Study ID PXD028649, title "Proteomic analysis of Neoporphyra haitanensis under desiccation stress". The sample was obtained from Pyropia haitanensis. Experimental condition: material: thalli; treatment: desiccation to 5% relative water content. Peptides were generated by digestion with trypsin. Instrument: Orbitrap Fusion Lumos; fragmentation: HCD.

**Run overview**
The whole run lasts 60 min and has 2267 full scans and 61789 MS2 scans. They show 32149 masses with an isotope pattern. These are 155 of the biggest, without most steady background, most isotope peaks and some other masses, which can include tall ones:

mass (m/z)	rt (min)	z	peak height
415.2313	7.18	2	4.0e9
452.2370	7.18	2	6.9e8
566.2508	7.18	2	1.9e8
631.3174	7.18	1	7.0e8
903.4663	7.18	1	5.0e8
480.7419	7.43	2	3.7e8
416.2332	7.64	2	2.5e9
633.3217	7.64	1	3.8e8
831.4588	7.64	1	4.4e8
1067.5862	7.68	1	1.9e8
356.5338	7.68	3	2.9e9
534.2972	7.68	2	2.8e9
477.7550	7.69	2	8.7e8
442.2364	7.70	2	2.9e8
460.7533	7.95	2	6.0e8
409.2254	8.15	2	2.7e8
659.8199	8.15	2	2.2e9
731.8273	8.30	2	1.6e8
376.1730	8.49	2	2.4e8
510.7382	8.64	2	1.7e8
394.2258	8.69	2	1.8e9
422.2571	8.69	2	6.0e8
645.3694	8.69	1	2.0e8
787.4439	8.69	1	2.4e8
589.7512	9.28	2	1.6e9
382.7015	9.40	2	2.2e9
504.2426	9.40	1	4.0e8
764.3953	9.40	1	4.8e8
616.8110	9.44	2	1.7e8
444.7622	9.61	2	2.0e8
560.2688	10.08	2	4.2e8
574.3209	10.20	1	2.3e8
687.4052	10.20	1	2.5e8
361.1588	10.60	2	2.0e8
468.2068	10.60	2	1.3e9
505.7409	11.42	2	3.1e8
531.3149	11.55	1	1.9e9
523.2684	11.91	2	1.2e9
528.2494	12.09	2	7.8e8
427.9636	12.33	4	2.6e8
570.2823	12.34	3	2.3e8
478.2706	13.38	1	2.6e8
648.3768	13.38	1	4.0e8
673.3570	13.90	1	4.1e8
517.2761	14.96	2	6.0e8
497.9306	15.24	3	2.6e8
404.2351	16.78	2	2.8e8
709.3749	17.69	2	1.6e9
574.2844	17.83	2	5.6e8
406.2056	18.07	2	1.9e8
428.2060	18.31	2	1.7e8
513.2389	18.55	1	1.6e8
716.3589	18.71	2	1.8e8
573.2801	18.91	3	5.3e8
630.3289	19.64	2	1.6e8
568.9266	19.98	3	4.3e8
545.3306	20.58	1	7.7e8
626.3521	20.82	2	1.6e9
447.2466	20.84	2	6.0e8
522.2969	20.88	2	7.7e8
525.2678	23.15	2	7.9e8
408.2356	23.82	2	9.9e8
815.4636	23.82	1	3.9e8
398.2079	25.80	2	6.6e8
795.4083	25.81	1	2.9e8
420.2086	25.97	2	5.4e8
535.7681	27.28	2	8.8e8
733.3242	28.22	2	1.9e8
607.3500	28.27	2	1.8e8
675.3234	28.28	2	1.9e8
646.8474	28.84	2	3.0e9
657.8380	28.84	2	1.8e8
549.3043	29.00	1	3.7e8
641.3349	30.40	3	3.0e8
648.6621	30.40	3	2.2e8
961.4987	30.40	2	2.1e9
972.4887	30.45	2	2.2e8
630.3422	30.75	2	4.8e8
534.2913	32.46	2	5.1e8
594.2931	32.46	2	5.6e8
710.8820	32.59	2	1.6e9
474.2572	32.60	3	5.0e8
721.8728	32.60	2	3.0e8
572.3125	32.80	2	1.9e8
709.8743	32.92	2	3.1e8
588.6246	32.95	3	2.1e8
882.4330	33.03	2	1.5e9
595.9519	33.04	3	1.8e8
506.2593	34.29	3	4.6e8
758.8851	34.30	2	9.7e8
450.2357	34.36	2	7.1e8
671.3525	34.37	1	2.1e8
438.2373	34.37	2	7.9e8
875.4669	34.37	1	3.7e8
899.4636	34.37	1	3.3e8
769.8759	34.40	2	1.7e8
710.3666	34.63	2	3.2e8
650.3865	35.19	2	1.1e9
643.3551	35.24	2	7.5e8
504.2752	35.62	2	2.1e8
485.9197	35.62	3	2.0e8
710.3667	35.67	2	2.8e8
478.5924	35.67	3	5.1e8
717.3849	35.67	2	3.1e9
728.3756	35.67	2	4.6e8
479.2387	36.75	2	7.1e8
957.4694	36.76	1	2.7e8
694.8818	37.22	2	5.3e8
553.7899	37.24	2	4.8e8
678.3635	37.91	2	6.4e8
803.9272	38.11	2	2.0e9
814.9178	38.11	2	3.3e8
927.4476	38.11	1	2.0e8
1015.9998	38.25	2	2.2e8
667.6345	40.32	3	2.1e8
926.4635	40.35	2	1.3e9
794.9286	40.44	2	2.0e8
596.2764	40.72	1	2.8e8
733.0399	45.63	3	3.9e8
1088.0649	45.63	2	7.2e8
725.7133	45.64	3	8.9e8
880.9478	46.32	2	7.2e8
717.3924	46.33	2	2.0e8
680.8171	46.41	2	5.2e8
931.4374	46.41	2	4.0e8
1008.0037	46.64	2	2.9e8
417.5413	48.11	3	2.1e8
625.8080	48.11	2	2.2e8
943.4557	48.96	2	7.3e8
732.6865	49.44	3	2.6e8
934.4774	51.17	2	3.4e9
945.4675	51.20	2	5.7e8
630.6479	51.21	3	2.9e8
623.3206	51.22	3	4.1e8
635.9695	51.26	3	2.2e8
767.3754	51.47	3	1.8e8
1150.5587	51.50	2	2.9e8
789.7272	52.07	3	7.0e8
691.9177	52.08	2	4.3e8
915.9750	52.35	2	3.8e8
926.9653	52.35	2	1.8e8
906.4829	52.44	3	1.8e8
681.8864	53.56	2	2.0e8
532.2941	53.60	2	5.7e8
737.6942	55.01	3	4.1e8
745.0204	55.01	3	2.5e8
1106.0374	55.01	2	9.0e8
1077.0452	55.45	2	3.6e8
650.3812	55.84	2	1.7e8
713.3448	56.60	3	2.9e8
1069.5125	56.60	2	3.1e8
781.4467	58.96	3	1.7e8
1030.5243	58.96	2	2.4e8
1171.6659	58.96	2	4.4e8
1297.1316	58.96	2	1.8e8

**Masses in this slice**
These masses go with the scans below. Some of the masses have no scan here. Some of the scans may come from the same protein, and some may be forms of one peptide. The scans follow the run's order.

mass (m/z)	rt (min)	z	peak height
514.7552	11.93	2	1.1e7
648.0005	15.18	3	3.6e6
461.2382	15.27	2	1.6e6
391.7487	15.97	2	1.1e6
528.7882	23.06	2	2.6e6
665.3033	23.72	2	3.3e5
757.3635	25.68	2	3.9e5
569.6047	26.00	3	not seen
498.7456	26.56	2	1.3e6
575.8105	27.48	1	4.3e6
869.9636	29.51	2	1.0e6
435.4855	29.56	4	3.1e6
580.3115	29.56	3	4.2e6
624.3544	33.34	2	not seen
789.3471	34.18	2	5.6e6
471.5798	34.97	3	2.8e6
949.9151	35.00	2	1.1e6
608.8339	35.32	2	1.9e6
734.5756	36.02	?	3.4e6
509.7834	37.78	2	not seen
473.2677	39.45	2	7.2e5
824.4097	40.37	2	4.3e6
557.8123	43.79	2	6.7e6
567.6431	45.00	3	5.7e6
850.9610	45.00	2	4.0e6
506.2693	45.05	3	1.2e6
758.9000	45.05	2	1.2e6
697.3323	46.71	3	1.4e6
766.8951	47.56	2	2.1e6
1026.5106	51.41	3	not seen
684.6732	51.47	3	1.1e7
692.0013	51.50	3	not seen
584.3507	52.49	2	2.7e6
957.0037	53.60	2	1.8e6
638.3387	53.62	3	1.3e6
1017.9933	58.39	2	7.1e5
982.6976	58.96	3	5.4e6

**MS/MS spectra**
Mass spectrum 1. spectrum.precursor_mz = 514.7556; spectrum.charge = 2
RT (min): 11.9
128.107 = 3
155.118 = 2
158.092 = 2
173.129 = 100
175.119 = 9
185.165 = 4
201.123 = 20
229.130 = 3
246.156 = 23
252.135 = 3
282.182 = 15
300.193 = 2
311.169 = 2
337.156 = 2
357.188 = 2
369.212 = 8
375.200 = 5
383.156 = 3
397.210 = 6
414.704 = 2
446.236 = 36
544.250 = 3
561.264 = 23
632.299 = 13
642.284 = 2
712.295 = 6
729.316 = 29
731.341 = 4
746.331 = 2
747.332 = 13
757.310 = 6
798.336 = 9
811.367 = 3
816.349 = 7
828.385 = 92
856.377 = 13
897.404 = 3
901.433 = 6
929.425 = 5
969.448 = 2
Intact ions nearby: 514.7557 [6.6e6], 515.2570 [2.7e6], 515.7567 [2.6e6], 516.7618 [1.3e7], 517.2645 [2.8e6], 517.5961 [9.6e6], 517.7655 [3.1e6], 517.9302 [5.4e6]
Fragment annotation: 158.092 = y1-NH3; 175.119 = y1; 229.130 = y2-NH3; 246.156 = y2; 357.188 = y3-H2O; 369.212 = a4; 375.200 = y3; 397.210 = b4; 446.236 = y4; 561.264 = y5; 632.299 = y6
Candidate peptides: {"VPEAADAEAR": "99%"}

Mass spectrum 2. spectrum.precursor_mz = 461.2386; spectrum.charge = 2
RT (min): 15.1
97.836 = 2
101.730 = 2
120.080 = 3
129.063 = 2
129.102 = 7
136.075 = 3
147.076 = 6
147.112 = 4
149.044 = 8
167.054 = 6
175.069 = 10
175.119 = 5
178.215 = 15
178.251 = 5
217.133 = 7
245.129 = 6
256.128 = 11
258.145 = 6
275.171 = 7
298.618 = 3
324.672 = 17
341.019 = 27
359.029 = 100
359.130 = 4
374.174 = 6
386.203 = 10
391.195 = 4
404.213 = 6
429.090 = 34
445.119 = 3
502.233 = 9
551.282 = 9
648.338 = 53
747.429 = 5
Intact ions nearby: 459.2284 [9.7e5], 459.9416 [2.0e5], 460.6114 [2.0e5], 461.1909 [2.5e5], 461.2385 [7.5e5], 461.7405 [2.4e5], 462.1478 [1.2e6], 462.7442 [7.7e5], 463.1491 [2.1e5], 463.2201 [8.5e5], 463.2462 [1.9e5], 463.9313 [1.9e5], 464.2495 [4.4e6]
Fragment annotation: 120.080 = Imm-F; 129.102 = y1-H2O; 147.076 = a2; 147.112 = y1; 175.069 = b2; 256.128 = b3-H2O; 258.145 = y2-NH3; 275.171 = y2; 324.672 = y5^2; 386.203 = y3-H2O; 404.213 = y3; 551.282 = y4; 648.338 = y5
Candidate peptides: {"SSVPFEQK": "99%"}

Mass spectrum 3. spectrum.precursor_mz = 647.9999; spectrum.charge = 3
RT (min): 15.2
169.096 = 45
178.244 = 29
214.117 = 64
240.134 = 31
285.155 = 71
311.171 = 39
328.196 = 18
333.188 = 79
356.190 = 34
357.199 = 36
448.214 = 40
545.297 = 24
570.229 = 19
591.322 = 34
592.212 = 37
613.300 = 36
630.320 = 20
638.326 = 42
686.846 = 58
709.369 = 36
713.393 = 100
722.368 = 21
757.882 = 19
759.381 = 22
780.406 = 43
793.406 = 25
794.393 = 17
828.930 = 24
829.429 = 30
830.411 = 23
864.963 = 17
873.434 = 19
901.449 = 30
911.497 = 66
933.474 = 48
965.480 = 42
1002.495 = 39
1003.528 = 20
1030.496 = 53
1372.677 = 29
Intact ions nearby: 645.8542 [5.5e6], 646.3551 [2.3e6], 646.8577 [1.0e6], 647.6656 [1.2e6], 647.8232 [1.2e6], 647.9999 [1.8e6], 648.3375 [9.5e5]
Fragment annotation: 214.117 = b3; 285.155 = b4; 328.196 = a5; 356.190 = b5; 722.368 = y15^2; 757.882 = y16^2; 793.406 = y17^2; 828.930 = y18^2; 829.429 = y18^2 M+1
Candidate peptides: {"AAAAAAAQAADATAAAAREAAR isolated at M+1": "60%"}

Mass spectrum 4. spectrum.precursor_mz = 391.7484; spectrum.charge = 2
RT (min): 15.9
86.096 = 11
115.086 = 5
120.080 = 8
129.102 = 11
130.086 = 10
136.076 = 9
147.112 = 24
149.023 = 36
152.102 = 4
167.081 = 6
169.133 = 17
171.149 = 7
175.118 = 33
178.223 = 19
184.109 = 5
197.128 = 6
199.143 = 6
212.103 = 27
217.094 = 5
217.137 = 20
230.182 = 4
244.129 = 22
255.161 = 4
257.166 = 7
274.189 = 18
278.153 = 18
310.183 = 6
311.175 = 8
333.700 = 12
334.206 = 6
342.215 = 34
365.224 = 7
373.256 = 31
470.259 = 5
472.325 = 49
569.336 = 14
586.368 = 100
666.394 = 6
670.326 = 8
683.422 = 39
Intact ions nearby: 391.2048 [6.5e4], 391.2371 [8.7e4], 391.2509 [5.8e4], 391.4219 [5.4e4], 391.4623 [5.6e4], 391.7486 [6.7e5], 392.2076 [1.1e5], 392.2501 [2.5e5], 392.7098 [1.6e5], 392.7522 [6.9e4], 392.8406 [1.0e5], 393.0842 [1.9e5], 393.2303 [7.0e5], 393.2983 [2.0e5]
Fragment annotation: 169.133 = a2; 171.149 = internal VV-CO; 175.118 = y1; 184.109 = internal PN-CO; 197.128 = b2; 199.143 = internal VV; 212.103 = internal PN; 257.166 = y2-NH3; 274.189 = y2; 311.175 = b3; 333.700 = y6-NH3^2; 342.215 = y6^2; 373.256 = y3; 472.325 = y4; 569.336 = y5-NH3; 586.368 = y5; 666.394 = y6-NH3; 683.422 = y6
Candidate peptides: {"VPNVVVR": "99%"}

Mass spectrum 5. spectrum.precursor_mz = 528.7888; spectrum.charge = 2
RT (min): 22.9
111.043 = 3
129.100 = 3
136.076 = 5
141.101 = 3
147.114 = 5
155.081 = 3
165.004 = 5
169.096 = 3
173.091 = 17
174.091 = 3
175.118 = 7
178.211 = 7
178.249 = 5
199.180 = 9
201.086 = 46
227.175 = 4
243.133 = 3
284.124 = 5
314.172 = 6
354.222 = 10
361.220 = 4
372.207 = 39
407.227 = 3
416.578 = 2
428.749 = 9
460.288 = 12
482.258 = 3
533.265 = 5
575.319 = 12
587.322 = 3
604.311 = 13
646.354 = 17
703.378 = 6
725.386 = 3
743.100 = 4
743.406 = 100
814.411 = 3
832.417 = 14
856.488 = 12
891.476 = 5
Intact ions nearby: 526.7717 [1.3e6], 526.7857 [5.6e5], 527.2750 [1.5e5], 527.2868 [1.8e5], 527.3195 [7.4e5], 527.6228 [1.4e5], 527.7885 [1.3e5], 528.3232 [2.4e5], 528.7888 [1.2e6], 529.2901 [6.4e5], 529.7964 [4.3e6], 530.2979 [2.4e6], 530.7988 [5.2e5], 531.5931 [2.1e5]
Fragment annotation: 141.101 = internal PA-CO; 169.096 = internal PA; 173.091 = a2; 175.118 = y1; 201.086 = b2; 243.133 = internal EL; 284.124 = internal PAD; 314.172 = b3; 361.220 = y3; 372.207 = y7^2; 428.749 = y8^2; 460.288 = y4; 482.258 = b5; 575.319 = y5; 646.354 = y6; 725.386 = y7-H2O; 743.406 = y7; 856.488 = y8
Candidate peptides: {"AELPADVVSR": "99%"}

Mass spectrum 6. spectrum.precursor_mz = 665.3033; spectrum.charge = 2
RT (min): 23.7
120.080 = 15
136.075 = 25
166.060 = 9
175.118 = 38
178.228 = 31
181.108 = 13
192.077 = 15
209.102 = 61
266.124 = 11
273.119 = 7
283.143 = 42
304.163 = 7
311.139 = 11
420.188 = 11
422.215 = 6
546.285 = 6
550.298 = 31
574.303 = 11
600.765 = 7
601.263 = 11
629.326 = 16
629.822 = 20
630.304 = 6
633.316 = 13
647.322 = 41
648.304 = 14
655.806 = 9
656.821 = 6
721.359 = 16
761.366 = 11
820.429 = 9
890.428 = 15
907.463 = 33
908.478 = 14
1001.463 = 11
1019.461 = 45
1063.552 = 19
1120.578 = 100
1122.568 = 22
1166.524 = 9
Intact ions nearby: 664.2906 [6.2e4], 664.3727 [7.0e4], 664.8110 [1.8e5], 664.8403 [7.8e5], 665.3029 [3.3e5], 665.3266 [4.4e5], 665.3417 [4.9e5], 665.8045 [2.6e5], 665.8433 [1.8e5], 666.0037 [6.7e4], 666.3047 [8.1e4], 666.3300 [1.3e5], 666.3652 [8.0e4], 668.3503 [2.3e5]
Fragment annotation: 120.080 = Imm-F; 136.075 = Imm-Y; 175.118 = y1; 283.143 = a2; 304.163 = y2; 311.139 = b2; 546.285 = y4; 633.316 = y5; 761.366 = y6; 890.428 = y7; 1001.463 = y8-H2O; 1019.461 = y8; 1166.524 = y9
Candidate peptides: {"YFEEQSLEER": "99%"}
Looks chimeric with: AHGGVSVFGGVGER/2 at m/z 664.84, with 209.102 = b2; 266.124 = b3; 422.215 = b5; 721.359 = y7; 820.429 = y8; 907.463 = y9; 1063.552 = y11

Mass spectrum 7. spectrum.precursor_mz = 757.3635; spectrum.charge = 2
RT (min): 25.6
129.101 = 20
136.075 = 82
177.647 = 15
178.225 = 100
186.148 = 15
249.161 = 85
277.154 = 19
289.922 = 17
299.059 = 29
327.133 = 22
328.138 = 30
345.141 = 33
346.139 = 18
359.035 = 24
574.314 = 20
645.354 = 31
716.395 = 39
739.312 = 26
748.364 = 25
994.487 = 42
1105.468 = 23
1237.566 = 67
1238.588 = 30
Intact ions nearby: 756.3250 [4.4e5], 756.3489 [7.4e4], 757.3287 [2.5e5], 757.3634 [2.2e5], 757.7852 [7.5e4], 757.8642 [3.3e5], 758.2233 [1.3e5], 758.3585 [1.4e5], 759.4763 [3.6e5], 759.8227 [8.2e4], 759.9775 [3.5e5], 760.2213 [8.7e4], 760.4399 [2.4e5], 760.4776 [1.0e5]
Fragment annotation: 129.101 = y1-H2O; 136.075 = Imm-Y; 249.161 = a2; 277.154 = b2; 574.314 = y5; 645.354 = y6; 716.395 = y7; 748.364 = precursor-H2O^2; 994.487 = y9; 1237.566 = y11
Candidate peptides: {"YLDQDYAAQGELK": "90%"}

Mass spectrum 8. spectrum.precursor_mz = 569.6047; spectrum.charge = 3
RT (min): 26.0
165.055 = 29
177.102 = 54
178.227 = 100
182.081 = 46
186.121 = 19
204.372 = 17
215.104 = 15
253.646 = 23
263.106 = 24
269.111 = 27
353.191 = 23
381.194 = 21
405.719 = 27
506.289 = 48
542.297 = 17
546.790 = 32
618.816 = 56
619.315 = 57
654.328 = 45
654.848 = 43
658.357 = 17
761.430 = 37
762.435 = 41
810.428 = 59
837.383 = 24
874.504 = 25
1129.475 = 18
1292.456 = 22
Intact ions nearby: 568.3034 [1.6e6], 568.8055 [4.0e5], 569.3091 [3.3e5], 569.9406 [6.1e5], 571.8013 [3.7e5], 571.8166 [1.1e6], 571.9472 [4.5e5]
Fragment annotation: 182.081 = y1; 269.111 = y2; 353.191 = a4; 381.194 = b4; 618.816 = b12^2; 619.315 = b12^2 M+1; 654.328 = b13^2
Candidate peptides: {"ATAHPFRPTAADAMSY": "90%"}

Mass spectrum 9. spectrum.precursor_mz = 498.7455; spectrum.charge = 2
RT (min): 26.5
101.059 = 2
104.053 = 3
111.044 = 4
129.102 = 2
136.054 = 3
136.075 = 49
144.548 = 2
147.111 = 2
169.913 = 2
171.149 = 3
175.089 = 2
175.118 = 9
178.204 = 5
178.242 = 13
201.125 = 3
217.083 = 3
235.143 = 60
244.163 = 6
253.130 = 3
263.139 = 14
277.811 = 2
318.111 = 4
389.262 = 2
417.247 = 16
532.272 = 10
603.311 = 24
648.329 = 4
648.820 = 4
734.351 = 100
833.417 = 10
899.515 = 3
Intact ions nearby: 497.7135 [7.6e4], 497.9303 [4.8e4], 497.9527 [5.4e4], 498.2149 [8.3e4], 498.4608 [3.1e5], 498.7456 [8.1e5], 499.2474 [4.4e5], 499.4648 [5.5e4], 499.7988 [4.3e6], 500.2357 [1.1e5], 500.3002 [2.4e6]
Fragment annotation: 104.053 = Imm-M; 136.075 = Imm-Y; 175.118 = y1; 235.143 = a2; 263.139 = b2; 318.111 = internal MAD; 417.247 = y3; 532.272 = y4; 603.311 = y5; 734.351 = y6; 833.417 = y7
Candidate peptides: {"YVMADLER": "99%"}

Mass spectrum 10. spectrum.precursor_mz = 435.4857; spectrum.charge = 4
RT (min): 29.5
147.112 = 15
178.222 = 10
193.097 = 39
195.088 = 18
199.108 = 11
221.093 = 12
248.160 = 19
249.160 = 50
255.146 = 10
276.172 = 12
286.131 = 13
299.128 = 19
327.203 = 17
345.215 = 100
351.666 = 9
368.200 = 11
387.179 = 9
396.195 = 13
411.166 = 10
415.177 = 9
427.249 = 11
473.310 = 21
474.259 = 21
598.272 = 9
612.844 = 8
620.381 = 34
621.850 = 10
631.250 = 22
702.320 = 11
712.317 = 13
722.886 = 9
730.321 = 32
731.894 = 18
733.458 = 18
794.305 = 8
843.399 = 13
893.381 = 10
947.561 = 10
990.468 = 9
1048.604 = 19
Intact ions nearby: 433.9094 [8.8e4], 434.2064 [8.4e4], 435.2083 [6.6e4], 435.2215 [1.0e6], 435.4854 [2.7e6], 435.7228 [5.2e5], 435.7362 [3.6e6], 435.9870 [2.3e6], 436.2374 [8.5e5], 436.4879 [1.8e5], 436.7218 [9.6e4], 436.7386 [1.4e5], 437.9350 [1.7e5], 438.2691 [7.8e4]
Fragment annotation: 147.112 = y1; 193.097 = internal YG-CO; 195.088 = internal GH; 199.108 = internal PT; 221.093 = internal YG; 248.160 = y2; 249.160 = a2; 276.172 = internal FK; 327.203 = y3-H2O; 345.215 = y3; 411.166 = internal GHTD; 415.177 = internal GYGH; 473.310 = y4; 612.844 = y11-H2O^2; 620.381 = y5; 621.850 = y11^2; 722.886 = y13-H2O^2; 731.894 = y13^2; 733.458 = y6; 947.561 = y8; 1048.604 = y9
Candidate peptides: {"LYGYGHTDVLFKPTK": "99%"}

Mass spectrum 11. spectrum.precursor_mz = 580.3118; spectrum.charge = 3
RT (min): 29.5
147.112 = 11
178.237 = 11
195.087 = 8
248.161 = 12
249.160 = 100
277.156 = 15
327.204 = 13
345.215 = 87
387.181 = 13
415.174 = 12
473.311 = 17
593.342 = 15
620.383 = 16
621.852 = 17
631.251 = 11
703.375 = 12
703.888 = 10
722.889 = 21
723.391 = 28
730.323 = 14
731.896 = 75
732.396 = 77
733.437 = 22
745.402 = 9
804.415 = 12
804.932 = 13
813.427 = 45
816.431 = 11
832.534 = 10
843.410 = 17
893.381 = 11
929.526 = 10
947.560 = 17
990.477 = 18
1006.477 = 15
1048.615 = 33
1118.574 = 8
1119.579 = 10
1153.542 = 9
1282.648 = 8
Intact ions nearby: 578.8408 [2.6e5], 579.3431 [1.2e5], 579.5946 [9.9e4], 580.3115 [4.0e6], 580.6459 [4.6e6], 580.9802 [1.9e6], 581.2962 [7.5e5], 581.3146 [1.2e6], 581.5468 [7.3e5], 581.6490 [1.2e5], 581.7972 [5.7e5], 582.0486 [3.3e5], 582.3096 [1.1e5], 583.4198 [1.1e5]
The same neutral mass as scan 10, at another charge and at about the same time. Shared peaks include scan 10's y2, y3, y4, y5, y8, y9, y11^2 and y13^2.
Fragment annotation: 147.112 = y1; 195.087 = internal GH; 248.161 = y2; 249.160 = a2; 277.156 = b2; 327.204 = y3-H2O; 345.215 = y3; 415.174 = internal GYGH; 473.311 = y4; 593.342 = y10^2; 620.383 = y5; 621.852 = y11^2; 703.375 = y12^2; 722.889 = y13-H2O^2; 723.391 = y13-NH3^2; 731.896 = y13^2; 732.396 = y13^2 M+1; 804.415 = y14-H2O^2; 813.427 = y14^2; 832.534 = y7; 947.560 = y8; 1006.477 = b9; 1048.615 = y9
Candidate peptides: {"LYGYGHTDVLFKPTK": "99%"}

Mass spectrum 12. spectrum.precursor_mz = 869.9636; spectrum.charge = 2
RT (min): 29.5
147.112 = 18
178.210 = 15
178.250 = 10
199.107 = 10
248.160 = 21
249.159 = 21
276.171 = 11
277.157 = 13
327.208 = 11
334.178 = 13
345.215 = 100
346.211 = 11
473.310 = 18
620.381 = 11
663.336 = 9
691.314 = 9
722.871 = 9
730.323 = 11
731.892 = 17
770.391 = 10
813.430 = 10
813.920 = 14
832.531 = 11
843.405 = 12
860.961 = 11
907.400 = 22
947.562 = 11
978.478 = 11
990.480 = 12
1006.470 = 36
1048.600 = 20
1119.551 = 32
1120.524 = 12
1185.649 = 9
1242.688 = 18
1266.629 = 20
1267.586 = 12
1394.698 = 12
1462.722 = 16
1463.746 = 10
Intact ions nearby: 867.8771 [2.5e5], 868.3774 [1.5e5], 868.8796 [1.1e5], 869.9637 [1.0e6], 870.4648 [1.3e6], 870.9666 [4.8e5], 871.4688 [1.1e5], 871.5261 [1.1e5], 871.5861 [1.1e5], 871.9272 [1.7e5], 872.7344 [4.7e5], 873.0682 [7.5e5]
Same neutral mass as scan 11, in a different charge state and at about the same time. Shared peaks include scan 11's y3, y4, y5, y7, y8, y9, y13^2 and y14^2.
Fragment annotation: 147.112 = y1; 199.107 = internal PT; 248.160 = y2; 249.159 = a2; 276.171 = internal FK; 277.157 = b2; 327.208 = y3-H2O; 334.178 = b3; 345.215 = y3; 473.310 = y4; 620.381 = y5; 691.314 = b6; 731.892 = y13^2; 813.430 = y14^2; 832.531 = y7; 860.961 = precursor-H2O^2; 907.400 = b8; 947.562 = y8; 978.478 = a9; 1006.470 = b9; 1048.600 = y9; 1119.551 = b10; 1185.649 = y10; 1242.688 = y11; 1266.629 = b11; 1394.698 = b12
Candidate peptides: {"LYGYGHTDVLFKPTK": "99%"}

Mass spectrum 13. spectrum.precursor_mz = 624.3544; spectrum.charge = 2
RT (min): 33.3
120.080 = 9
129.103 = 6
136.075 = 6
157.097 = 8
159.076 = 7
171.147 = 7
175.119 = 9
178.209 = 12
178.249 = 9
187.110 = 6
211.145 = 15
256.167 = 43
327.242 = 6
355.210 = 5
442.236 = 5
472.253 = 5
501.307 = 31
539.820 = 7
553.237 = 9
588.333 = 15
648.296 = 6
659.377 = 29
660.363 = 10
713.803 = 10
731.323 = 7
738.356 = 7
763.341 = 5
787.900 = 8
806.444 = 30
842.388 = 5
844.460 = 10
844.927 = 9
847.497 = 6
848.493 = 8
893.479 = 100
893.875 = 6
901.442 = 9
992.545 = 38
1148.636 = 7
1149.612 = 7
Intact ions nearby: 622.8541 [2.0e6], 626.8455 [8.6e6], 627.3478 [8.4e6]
Fragment annotation: 120.080 = Imm-F; 129.103 = a2; 157.097 = b2; 159.076 = internal AS; 187.110 = internal VS; 256.167 = b3; 501.307 = y5; 588.333 = y6; 659.377 = y7; 806.444 = y8; 844.460 = b9; 893.479 = y9; 992.545 = y10; 1148.636 = y12
Candidate peptides: {"VGVVSFASPSAVK": "99%"}

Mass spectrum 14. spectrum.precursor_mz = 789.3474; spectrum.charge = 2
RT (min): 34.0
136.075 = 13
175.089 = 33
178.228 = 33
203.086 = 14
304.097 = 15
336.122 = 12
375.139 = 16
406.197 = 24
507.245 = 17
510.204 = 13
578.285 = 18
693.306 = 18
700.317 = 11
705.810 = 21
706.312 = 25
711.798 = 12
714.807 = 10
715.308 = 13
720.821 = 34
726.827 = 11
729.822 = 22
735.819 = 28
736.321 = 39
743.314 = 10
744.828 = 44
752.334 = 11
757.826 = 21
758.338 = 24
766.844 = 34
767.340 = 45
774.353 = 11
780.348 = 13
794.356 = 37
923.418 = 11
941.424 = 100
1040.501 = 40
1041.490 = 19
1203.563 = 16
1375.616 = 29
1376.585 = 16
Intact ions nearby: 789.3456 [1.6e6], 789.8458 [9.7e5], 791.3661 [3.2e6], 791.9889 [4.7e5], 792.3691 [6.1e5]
Fragment annotation: 136.075 = Imm-Y; 175.089 = a2; 203.086 = b2; 304.097 = internal MGD; 336.122 = internal GDY; 375.139 = b4; 406.197 = y4; 507.245 = y5; 578.285 = y6; 693.306 = y7; 744.828 = y14-H2O^2; 780.348 = precursor-H2O^2; 794.356 = y8; 923.418 = y9-H2O; 941.424 = y9; 1040.501 = y10; 1203.563 = y11; 1375.616 = y13
Candidate peptides: {"AMGDYVFTDATSGDK": "99%"}

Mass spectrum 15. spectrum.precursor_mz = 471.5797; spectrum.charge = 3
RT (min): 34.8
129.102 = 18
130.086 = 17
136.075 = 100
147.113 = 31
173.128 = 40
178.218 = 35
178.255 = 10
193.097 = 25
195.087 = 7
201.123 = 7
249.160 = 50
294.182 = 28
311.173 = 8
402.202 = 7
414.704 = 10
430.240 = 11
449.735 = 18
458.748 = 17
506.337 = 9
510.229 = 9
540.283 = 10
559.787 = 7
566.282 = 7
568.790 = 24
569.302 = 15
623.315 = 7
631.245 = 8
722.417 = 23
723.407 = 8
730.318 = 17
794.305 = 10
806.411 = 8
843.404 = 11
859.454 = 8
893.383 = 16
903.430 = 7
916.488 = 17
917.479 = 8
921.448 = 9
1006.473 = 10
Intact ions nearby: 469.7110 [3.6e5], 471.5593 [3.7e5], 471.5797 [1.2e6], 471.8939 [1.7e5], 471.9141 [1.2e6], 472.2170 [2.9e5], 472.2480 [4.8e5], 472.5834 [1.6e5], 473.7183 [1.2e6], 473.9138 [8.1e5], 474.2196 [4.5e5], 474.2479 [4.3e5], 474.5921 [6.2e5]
Compared with scan 12, the neutral mass is about 326.20 Da lighter. Shared peaks include scan 12's b9 and y1. Shifted by that mass: scan 12's y5 to 294.182 (y2 here), y7 to 506.337 (y4 here), y9 to 722.417 (y6 here), y10 to 859.454 (y7 here), y11 to 916.488 (y8 here).
Fragment annotation: 129.102 = y1-H2O; 130.086 = y1-NH3; 136.075 = Imm-Y; 147.113 = y1; 195.087 = internal GH; 249.160 = a2; 294.182 = y2; 430.240 = y7^2; 449.735 = y8-H2O^2; 458.748 = y8^2; 506.337 = y4; 540.283 = y9^2; 559.787 = y10-H2O^2; 568.790 = y10^2; 722.417 = y6; 859.454 = y7; 916.488 = y8; 1006.473 = b9
Candidate peptides: {"LYGYGHTDVLFK": "99%"}

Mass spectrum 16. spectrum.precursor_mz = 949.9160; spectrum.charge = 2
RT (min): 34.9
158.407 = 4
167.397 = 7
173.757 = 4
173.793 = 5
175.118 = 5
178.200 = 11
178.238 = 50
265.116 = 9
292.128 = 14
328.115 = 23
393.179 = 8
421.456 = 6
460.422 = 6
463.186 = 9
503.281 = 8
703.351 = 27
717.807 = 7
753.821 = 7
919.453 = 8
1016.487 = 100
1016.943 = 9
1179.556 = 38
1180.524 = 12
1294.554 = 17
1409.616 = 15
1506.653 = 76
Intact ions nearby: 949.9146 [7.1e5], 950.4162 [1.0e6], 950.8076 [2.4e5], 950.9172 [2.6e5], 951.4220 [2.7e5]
Fragment annotation: 175.118 = y1; 292.128 = b3; 328.115 = internal PDD; 393.179 = b4; 503.281 = y4; 703.351 = y6; 753.821 = y13^2; 1016.487 = y9; 1179.556 = y10; 1294.554 = y11; 1409.616 = y12; 1506.653 = y13
Candidate peptides: {"AGYTPDDYPTDAEWAAR": "99%"}

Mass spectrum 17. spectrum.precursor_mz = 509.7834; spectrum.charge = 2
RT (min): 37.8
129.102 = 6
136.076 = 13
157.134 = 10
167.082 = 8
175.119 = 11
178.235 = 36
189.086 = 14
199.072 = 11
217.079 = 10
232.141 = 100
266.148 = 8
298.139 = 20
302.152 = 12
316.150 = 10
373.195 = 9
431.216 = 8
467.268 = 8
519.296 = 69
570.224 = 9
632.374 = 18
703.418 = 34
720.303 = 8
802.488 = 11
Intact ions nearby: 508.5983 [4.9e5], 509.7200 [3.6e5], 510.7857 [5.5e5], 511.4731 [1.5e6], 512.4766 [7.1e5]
Fragment annotation: 129.102 = y1-H2O; 189.086 = a2; 199.072 = b2-H2O; 217.079 = b2; 298.139 = b3-H2O; 302.152 = internal PGF; 316.150 = b3; 519.296 = y5; 632.374 = y6; 703.418 = y7; 802.488 = y8
Candidate peptides: {"DTVALPGFAK": "90%"}

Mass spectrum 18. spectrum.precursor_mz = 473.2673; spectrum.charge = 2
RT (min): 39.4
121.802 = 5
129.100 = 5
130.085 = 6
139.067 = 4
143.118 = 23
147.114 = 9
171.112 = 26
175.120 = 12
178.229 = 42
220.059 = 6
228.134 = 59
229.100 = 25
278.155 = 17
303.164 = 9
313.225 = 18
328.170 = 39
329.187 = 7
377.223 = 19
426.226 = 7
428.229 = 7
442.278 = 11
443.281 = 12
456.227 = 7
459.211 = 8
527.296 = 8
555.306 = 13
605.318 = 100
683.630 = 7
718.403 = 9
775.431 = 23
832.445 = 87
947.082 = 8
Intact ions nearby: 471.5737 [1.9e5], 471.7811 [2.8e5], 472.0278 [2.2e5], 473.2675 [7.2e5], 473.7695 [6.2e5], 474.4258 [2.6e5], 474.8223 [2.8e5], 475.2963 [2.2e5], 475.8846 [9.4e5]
Fragment annotation: 130.085 = y1-NH3; 143.118 = a2; 147.114 = y1; 171.112 = b2; 228.134 = b3; 229.100 = internal PM; 278.155 = y2; 303.164 = y5^2; 328.170 = internal PMV; 377.223 = y3; 459.211 = internal PMVM; 605.318 = y5; 718.403 = y6; 775.431 = y7; 832.445 = y8
Candidate peptides: {"LGGLPMVMK": "99%"}

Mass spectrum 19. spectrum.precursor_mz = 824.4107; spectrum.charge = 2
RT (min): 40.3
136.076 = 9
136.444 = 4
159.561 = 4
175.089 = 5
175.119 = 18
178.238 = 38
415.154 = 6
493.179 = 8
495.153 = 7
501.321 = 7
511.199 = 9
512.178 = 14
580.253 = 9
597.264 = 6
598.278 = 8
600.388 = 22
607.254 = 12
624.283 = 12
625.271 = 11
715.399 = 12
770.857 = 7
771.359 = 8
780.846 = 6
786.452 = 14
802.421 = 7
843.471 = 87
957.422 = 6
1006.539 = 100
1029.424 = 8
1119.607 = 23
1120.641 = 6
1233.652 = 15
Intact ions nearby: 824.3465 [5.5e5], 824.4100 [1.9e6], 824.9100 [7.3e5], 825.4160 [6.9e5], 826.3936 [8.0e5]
Fragment annotation: 136.076 = Imm-Y; 175.119 = y1; 415.154 = b5; 501.321 = y5; 511.199 = b6-H2O; 512.178 = b6-NH3; 600.388 = y6; 624.283 = b7-H2O; 715.399 = y7; 786.452 = y8; 843.471 = y9; 1006.539 = y10; 1119.607 = y11; 1233.652 = y12
Candidate peptides: {"EGGGNNLYGADVAAALR": "99%"}

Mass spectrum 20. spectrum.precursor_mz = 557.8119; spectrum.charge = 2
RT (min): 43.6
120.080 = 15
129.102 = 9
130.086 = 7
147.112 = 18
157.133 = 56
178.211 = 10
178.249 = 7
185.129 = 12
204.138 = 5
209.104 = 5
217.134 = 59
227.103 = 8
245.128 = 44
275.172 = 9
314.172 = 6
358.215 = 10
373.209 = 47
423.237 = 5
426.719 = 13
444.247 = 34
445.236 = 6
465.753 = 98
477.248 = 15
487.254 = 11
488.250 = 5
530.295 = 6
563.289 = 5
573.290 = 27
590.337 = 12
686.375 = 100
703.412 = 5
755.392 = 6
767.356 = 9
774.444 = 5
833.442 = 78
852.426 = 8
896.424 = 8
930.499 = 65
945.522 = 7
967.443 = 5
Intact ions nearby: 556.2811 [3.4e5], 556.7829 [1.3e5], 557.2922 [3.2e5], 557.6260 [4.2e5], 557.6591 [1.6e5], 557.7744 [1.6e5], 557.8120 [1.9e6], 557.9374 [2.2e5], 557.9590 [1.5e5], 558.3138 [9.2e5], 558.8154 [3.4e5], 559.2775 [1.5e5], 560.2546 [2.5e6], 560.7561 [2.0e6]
Fragment annotation: 120.080 = Imm-F; 129.102 = y1-H2O; 130.086 = y1-NH3; 147.112 = y1; 157.133 = a2; 185.129 = b2; 217.134 = internal PF-CO; 227.103 = internal PE; 245.128 = internal PF; 314.172 = internal LEA; 358.215 = internal IPF; 373.209 = y3; 444.247 = y4; 465.753 = y8^2; 487.254 = internal PFLE; 573.290 = y5; 686.375 = y6; 833.442 = y7; 930.499 = y8
Candidate peptides: {"AIPFLEAPEK": "99%"}
Looks chimeric with: AHTLSAEGEALIAMAGK/3 at m/z 557.29, with 209.104 = b2; 275.172 = y3; 423.237 = b4; 477.248 = y5; 590.337 = y6

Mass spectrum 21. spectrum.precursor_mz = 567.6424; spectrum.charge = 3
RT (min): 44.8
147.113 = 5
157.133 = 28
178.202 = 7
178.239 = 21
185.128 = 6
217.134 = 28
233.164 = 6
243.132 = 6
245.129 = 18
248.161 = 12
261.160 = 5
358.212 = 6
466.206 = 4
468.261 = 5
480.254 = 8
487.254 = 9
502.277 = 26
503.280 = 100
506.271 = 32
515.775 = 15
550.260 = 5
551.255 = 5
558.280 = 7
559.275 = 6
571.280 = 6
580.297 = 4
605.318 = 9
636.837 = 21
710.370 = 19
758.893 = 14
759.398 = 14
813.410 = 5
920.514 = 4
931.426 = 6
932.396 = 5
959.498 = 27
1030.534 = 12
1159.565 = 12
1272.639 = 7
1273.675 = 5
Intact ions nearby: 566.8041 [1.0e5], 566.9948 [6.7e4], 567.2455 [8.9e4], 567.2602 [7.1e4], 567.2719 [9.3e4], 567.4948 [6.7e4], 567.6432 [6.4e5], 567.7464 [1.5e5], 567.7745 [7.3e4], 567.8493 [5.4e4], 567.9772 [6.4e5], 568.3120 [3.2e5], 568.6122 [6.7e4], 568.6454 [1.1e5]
Relative to scan 20, this peptide measures about 586.30 Da heavier. Shared peaks include scan 20's b2 and y1. Shifted by that mass, divided by the ion's charge: scan 20's y3 to 959.498 (y8 here), y4 to 1030.534 (y9 here), y5 to 1159.565 (y10 here), y8^2 to 758.893 (y13^2 here).
Fragment annotation: 147.113 = y1; 157.133 = a2; 185.128 = b2; 248.161 = y2; 358.212 = internal IPF; 480.254 = y8^2; 487.254 = internal PFLE; 506.271 = y13^3; 515.775 = y9^2; 571.280 = y10-H2O^2; 580.297 = y10^2; 605.318 = y5; 636.837 = y11^2; 710.370 = y12^2; 758.893 = y13^2; 759.398 = y13^2 M+1; 959.498 = y8; 1030.534 = y9; 1159.565 = y10
Candidate peptides: {"AIPFLEAPEKLDETK": "99%"}

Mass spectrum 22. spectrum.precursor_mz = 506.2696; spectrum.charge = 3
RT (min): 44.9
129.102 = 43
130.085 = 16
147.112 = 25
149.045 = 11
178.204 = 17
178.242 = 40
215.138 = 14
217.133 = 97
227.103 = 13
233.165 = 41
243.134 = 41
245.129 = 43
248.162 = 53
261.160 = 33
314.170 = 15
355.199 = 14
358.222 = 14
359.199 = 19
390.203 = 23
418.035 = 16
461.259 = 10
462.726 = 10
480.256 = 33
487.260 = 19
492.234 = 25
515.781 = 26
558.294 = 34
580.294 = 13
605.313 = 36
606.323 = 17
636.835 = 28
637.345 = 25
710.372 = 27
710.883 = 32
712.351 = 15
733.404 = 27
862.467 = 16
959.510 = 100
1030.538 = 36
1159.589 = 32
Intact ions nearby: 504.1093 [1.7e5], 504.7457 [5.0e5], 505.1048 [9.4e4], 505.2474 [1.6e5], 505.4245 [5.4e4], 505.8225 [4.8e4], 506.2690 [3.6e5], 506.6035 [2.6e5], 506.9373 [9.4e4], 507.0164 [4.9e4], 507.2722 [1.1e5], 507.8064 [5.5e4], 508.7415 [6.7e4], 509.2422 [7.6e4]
Against scan 21, the neutral mass is about 184.12 Da lighter. Shared peaks include scan 21's y8, y8^2, y9, y9^2, y10, y10^2, y11^2 and y12^2.
Fragment annotation: 129.102 = y1-H2O; 130.085 = y1-NH3; 147.112 = y1; 215.138 = internal LE-CO; 217.133 = a2; 227.103 = internal PE; 233.165 = internal FL-CO; 243.134 = internal LE; 245.129 = b2; 248.162 = y2; 261.160 = internal FL; 314.170 = internal LEA; 355.199 = internal PEK; 359.199 = y3-H2O; 390.203 = internal FLE; 480.256 = y8^2; 487.260 = b4; 492.234 = y4; 515.781 = y9^2; 558.294 = b5; 580.294 = y10^2; 605.313 = y5; 636.835 = y11^2; 637.345 = b6-H2O; 710.372 = y12^2; 712.351 = internal PEKLDE; 733.404 = y6; 862.467 = y7; 959.510 = y8; 1030.538 = y9; 1159.589 = y10
Candidate peptides: {"PFLEAPEKLDETK": "99%"}

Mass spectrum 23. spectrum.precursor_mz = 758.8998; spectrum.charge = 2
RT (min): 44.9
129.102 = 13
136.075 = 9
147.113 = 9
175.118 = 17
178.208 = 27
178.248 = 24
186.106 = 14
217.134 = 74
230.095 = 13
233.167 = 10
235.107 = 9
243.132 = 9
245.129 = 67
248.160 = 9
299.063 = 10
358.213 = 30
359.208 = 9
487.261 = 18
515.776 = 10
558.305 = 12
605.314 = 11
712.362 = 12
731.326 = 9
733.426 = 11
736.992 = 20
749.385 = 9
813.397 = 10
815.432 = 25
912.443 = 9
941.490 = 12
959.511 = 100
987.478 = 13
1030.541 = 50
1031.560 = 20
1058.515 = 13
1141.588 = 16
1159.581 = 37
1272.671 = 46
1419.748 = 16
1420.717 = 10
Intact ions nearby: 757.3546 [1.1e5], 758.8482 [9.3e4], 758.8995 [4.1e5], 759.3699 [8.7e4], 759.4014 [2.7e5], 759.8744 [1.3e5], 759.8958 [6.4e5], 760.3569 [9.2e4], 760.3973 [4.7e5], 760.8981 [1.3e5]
Same neutral mass as scan 22, at another charge and at about the same time. Recurring here: scan 22's b4, y1, y2, y5, y8, y9, y9^2 and y10.
Fragment annotation: 129.102 = y1-H2O; 147.113 = y1; 217.134 = a2; 243.132 = internal LE; 245.129 = b2; 248.160 = y2; 358.213 = b3; 487.261 = b4; 515.776 = y9^2; 605.314 = y5; 941.490 = y8-H2O; 959.511 = y8; 1030.541 = y9; 1141.588 = y10-H2O; 1159.581 = y10; 1272.671 = y11; 1419.748 = y12
Candidate peptides: {"PFLEAPEKLDETK": "99%"}

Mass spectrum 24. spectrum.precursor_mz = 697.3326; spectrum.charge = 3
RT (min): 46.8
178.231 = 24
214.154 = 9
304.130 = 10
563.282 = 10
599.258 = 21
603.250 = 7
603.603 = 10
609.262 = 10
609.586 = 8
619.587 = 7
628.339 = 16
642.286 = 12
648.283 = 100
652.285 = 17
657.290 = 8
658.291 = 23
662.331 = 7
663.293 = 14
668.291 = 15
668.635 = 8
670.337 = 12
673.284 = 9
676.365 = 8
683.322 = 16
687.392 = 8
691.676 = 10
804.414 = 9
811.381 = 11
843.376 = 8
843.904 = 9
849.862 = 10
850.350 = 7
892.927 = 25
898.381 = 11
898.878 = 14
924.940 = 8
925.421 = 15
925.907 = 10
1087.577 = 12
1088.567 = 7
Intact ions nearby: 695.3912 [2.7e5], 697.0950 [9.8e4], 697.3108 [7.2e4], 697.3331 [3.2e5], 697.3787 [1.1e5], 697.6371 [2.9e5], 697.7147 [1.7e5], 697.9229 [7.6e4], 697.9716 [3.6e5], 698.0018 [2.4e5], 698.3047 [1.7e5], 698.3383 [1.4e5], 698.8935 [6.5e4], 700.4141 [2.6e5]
Fragment annotation: 214.154 = a2; 628.339 = y6; 658.291 = b10^2; 843.376 = y14^2
Candidate peptides: {"QLYFNLHTEM[Oxidation]FPGGELR with a sodium ion in place of a proton (+21.982 Da) (unlocalised)": "30%"}

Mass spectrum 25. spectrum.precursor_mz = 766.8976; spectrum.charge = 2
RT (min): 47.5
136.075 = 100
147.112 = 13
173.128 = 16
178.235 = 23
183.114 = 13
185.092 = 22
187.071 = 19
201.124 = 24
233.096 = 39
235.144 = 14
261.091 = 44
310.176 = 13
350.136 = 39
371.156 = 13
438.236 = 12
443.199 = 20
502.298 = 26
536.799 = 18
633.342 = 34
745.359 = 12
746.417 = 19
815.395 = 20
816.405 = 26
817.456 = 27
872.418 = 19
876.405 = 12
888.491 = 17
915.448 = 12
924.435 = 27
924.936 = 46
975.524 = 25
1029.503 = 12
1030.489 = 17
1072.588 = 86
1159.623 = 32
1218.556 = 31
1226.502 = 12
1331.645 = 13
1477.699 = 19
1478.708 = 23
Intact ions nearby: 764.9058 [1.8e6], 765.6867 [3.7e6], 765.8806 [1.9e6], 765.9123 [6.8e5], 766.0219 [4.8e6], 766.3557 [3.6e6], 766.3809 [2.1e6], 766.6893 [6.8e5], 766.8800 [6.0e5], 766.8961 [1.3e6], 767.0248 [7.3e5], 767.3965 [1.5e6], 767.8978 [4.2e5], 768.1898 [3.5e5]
Fragment annotation: 147.112 = y1; 233.096 = a2; 261.091 = b2; 443.199 = b4-H2O; 502.298 = y6; 536.799 = y12^2; 633.342 = y7; 746.417 = y8; 817.456 = y9; 888.491 = y10; 975.524 = y11; 1072.588 = y12; 1159.623 = y13
Candidate peptides: {"EMLSPSAAIMGAGLGK": "99%"}

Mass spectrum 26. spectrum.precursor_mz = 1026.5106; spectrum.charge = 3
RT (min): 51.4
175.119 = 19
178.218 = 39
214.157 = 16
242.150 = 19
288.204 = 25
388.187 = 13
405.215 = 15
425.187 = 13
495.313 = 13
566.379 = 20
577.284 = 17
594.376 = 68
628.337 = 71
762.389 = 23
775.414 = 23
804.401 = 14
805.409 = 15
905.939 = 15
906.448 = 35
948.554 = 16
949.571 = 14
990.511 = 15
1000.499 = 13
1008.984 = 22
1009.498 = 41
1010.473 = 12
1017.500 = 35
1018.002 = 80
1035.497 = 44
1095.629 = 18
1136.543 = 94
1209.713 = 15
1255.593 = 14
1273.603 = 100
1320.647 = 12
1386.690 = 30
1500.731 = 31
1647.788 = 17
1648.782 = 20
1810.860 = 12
Fragment annotation: 175.119 = y1; 214.157 = internal QL-CO; 242.150 = internal QL; 288.204 = y2; 405.215 = internal QLY; 628.337 = y6; 775.414 = y7; 905.939 = y15^2; 906.448 = y8; 1009.498 = b9-NH3; 1018.002 = y17-NH3^2; 1035.497 = y9; 1136.543 = y10; 1255.593 = y11-H2O; 1273.603 = y11; 1386.690 = y12; 1500.731 = y13; 1647.788 = y14; 1648.782 = y14 M+1; 1810.860 = y15
Candidate peptides: {"EQVEALEARQLYFNLHTEMFPGGELR": "90%"}

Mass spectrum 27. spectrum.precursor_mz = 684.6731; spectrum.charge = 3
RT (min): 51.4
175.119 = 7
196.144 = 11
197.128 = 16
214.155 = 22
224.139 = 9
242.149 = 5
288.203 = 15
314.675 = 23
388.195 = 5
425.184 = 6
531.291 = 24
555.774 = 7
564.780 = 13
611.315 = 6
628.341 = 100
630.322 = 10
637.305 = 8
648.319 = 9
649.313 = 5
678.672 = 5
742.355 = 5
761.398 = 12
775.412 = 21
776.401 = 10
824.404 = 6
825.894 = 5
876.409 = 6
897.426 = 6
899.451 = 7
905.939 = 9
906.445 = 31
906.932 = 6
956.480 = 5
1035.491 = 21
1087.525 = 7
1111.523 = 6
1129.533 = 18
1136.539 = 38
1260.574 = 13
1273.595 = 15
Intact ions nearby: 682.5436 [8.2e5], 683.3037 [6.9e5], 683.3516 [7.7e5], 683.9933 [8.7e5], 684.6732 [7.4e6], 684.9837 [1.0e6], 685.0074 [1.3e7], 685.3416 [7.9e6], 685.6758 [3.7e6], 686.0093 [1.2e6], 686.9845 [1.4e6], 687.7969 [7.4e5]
Compared with scan 26, this peptide measures about 1025.51 Da lighter. The peaks in common include scan 26's y2, y6, y7, y8, y9, y10, y11 and y15^2.
Fragment annotation: 175.119 = y1; 214.155 = a2; 224.139 = b2-H2O; 242.149 = b2; 288.203 = y2; 314.675 = y6^2; 425.184 = internal YFN; 531.291 = y5; 564.780 = b9-H2O^2; 611.315 = y6-NH3; 628.341 = y6; 637.305 = y11^2; 648.319 = b5-H2O; 678.672 = precursor-H2O^3; 742.355 = y13-NH3^2; 761.398 = b6-H2O; 775.412 = y7; 824.404 = y14^2; 897.426 = y15-NH3^2; 899.451 = b7-NH3; 905.939 = y15^2; 906.445 = y8; 1035.491 = y9; 1129.533 = b9-NH3; 1136.539 = y10; 1260.574 = b10-NH3; 1273.595 = y11
Candidate peptides: {"QLYFNLHTEMFPGGELR": "99%"}

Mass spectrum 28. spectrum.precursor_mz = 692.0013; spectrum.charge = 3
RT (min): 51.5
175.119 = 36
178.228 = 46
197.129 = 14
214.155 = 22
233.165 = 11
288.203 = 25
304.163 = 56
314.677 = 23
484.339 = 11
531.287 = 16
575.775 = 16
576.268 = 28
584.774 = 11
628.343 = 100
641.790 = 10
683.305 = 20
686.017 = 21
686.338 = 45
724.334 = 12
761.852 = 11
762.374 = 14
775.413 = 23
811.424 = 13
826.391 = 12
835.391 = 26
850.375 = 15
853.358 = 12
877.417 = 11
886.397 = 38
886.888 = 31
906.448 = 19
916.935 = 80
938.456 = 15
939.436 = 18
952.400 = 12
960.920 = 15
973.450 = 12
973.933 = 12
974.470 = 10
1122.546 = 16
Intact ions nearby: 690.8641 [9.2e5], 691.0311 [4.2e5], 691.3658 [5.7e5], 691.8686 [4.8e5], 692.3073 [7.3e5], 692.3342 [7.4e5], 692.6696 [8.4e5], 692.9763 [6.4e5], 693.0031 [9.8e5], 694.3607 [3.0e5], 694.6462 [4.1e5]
Relative to scan 27, this peptide measures about 21.98 Da heavier. Shared peaks include that scan's y1, y2, y5, y6, y6^2, y7 and y8. Shifted by that mass, divided by the ion's charge: scan 27's y14^2 to 835.391, y15^2 to 916.935.
Fragment annotation: 175.119 = y1; 214.155 = a2; 288.203 = y2; 314.677 = y6^2; 531.287 = y5; 575.775 = b9-H2O^2; 576.268 = b9-NH3^2; 584.774 = b9^2; 628.343 = y6; 641.790 = b10-NH3^2; 761.852 = y13^2; 762.374 = b6-NH3; 775.413 = y7; 826.391 = y14-H2O^2; 835.391 = y14^2; 906.448 = y8; 916.935 = y15^2; 973.450 = y16^2
Candidate peptides: {"QLYFNLHTEMFPGGELR with a sodium ion in place of a proton (+21.982 Da); the site is not settled": "90%"}

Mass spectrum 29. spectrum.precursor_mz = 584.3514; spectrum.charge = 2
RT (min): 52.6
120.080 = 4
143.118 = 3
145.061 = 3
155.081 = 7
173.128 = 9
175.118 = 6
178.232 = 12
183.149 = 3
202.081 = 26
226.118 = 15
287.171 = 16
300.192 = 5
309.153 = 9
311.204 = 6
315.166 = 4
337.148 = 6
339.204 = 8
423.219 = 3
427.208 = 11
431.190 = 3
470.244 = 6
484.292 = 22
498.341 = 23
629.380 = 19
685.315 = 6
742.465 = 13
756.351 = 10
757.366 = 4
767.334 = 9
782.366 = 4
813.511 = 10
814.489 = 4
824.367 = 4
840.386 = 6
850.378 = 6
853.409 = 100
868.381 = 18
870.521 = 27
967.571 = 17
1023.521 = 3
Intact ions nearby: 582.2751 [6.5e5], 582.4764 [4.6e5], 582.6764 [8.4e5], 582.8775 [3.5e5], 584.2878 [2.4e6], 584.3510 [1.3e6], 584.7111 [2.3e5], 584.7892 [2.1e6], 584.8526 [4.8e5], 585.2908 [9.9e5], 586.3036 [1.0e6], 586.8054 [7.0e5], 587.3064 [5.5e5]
Fragment annotation: 173.128 = a2; 175.118 = y1; 226.118 = internal PGA; 339.204 = internal IPGA; 470.244 = internal PGALM; 484.292 = y9^2; 498.341 = y4; 629.380 = y5; 742.465 = y6; 813.511 = y7; 870.521 = y8; 967.571 = y9
Candidate peptides: {"SIPGALMPILR": "99%"}

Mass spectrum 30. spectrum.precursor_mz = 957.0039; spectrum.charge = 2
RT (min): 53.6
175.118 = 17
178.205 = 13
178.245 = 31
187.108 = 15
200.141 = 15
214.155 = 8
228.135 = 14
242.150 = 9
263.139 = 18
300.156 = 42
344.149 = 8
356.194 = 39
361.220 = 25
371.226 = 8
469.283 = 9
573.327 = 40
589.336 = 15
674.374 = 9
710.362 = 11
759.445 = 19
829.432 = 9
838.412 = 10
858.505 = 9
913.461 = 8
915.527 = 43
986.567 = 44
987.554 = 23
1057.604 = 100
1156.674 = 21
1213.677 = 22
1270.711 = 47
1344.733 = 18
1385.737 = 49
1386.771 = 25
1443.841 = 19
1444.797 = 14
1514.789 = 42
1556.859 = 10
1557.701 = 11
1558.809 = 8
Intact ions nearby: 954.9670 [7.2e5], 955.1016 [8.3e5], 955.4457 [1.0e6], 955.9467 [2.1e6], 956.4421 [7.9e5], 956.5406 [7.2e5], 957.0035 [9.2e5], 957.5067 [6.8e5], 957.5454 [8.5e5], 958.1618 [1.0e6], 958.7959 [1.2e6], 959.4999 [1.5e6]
Fragment annotation: 175.118 = y1; 187.108 = internal SV; 228.135 = internal GVA; 242.150 = internal VAA; 300.156 = b3; 344.149 = internal DVE; 361.220 = y3; 589.336 = y5; 759.445 = y7; 858.505 = y8; 915.527 = y9; 986.567 = y10; 1057.604 = y11; 1156.674 = y12; 1213.677 = y13; 1270.711 = y14; 1385.737 = y15; 1514.789 = y16
Candidate peptides: {"LADVEDGGVAAGVAVLDSVR": "99%"}

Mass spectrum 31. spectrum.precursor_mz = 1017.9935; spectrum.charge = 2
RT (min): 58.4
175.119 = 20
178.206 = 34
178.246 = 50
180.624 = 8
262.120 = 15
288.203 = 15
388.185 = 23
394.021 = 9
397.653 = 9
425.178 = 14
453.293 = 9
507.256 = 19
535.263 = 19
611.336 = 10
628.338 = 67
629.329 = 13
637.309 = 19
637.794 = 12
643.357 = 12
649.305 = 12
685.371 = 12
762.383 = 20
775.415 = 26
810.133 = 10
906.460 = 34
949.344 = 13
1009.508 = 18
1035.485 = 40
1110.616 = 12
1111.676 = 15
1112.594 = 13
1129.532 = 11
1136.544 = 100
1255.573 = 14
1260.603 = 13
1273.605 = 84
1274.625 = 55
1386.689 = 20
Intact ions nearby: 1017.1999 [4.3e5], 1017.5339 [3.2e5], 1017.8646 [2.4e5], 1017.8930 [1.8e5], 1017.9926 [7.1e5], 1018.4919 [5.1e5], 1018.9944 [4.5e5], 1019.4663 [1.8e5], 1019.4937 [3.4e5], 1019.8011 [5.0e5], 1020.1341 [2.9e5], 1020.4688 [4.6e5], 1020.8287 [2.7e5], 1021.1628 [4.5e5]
Relative to scan 27, this peptide measures about 17.03 Da lighter. Recurring here: that scan's y2, y6, y7, y8, y9, y10, y11 and y11^2.
Fragment annotation: 175.119 = y1; 262.120 = internal FN; 288.203 = y2; 388.185 = b3; 535.263 = b4; 628.338 = y6; 637.309 = y11^2; 649.305 = b5; 762.383 = b6; 775.415 = y7; 906.460 = y8; 1035.485 = y9; 1129.532 = b9; 1136.544 = y10; 1255.573 = y11-H2O; 1273.605 = y11; 1386.689 = y12
Candidate peptides: {"[Gln->pyro-Glu]-QLYFNLHTEMFPGGELR": "99%"}

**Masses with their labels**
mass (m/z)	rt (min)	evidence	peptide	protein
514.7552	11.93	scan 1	VPEAADAEAR	Uncharacterized protein (A0ACC3C4G5)
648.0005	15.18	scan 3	AAAAAAAQAADATAAAAREAAR isolated at M+1 (uncertain)	Uncharacterized protein (A0ACC3C4G5), if the peptide is right
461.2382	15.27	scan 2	SSVPFEQK	Uncharacterized protein (A0ACC3CK76)
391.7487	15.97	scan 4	VPNVVVR	Uncharacterized protein (A0ACC3BKQ0)
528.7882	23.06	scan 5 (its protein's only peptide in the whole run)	AELPADVVSR	Uncharacterized protein (A0ACC3BTR2) (rests on one peptide)
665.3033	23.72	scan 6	YFEEQSLEER	Uncharacterized protein (A0ACC3BXD4)
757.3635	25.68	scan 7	YLDQDYAAQGELK	Uncharacterized protein (A0ACC3BQ75)
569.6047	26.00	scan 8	ATAHPFRPTAADAMSY	Uncharacterized protein (A0ACC3CK76)
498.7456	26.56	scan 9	YVMADLER	Uncharacterized protein (A0ACC3C881)
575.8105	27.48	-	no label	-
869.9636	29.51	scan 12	LYGYGHTDVLFKPTK	Uncharacterized protein (A0ACC3CK76)
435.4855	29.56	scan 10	LYGYGHTDVLFKPTK	Uncharacterized protein (A0ACC3CK76)
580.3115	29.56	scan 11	LYGYGHTDVLFKPTK	Uncharacterized protein (A0ACC3CK76)
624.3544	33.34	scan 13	VGVVSFASPSAVK	Uncharacterized protein (A0ACC3CBP0)
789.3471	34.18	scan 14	AMGDYVFTDATSGDK	Uncharacterized protein (A0ACC3CK76)
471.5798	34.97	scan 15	LYGYGHTDVLFK	Uncharacterized protein (A0ACC3CK76)
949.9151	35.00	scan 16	AGYTPDDYPTDAEWAAR	Uncharacterized protein (A0ACC3BKQ0)
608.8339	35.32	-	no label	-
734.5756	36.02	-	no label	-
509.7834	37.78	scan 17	DTVALPGFAK	Uncharacterized protein (A0ACC3BXD4)
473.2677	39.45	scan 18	LGGLPMVMK	Uncharacterized protein (A0ACC3C881)
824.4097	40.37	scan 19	EGGGNNLYGADVAAALR	Uncharacterized protein (A0ACC3BKQ0)
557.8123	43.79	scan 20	AIPFLEAPEK	Uncharacterized protein (A0ACC3BQ75)
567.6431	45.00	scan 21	AIPFLEAPEKLDETK	Uncharacterized protein (A0ACC3BQ75)
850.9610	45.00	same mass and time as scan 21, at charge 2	AIPFLEAPEKLDETK	Uncharacterized protein (A0ACC3BQ75)
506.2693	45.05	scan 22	PFLEAPEKLDETK	Uncharacterized protein (A0ACC3BQ75)
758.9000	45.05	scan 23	PFLEAPEKLDETK	Uncharacterized protein (A0ACC3BQ75)
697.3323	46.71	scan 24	QLYFNLHTEM[Oxidation]FPGGELR with a sodium ion in place of a proton (+21.982 Da) (unlocalised) (only a guess)	Uncharacterized protein (A0ACC3BJH0), if the peptide is right
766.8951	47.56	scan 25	EMLSPSAAIMGAGLGK	Uncharacterized protein (A0ACC3C881)
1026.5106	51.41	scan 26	EQVEALEARQLYFNLHTEMFPGGELR	Uncharacterized protein (A0ACC3BJH0)
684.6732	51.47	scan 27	QLYFNLHTEMFPGGELR	Uncharacterized protein (A0ACC3BJH0)
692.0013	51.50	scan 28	QLYFNLHTEMFPGGELR, carrying a sodium ion in place of a proton (+21.982 Da) at an undetermined site	Uncharacterized protein (A0ACC3BJH0)
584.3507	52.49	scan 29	SIPGALMPILR	Uncharacterized protein (A0ACC3C881)
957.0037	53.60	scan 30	LADVEDGGVAAGVAVLDSVR	Uncharacterized protein (A0ACC3BKQ0)
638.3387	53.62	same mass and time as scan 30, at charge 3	LADVEDGGVAAGVAVLDSVR	Uncharacterized protein (A0ACC3BKQ0)
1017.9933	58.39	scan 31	[Gln->pyro-Glu]-QLYFNLHTEMFPGGELR	Uncharacterized protein (A0ACC3BJH0)
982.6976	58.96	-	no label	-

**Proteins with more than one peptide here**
- Scans 2, 8, 10, 11, 12, 14 and 15: 5 peptides of Uncharacterized protein (I4F81_012801, A0ACC3CK76, Pyropia yezoensis). These scans cover residues 230-237, 281-295, 357-371 and 461-476 of its 744 residues.
- Scans 4, 16, 19 and 30: 4 peptides of Uncharacterized protein (I4F81_001145, A0ACC3BKQ0, Pyropia yezoensis). These scans cover residues 335-351, 434-450, 471-477 and 518-537 of its 540 residues.
- Scans 6 and 17: 2 peptides of Uncharacterized protein (I4F81_004974, A0ACC3BXD4, Pyropia yezoensis). These scans cover residues 125-144 of its 265 residues.
- Scans 7, 20, 21, 22 and 23: 4 peptides of Uncharacterized protein (I4F81_002723, A0ACC3BQ75, Pyropia yezoensis). These scans cover residues 39-53 and 67-79 of its 200 residues.
- Scans 9, 18, 25 and 29: 4 peptides of Uncharacterized protein (I4F81_008859, A0ACC3C881, Pyropia yezoensis). These scans cover residues 196-206, 389-405 and 523-538 of its 633 residues.
- Scans 26, 27, 28 and 31: 2 peptides of Uncharacterized protein (I4F81_000505, A0ACC3BJH0, Pyropia yezoensis). These scans cover residues 120-145 of its 422 residues. Scan 24 may belong here too.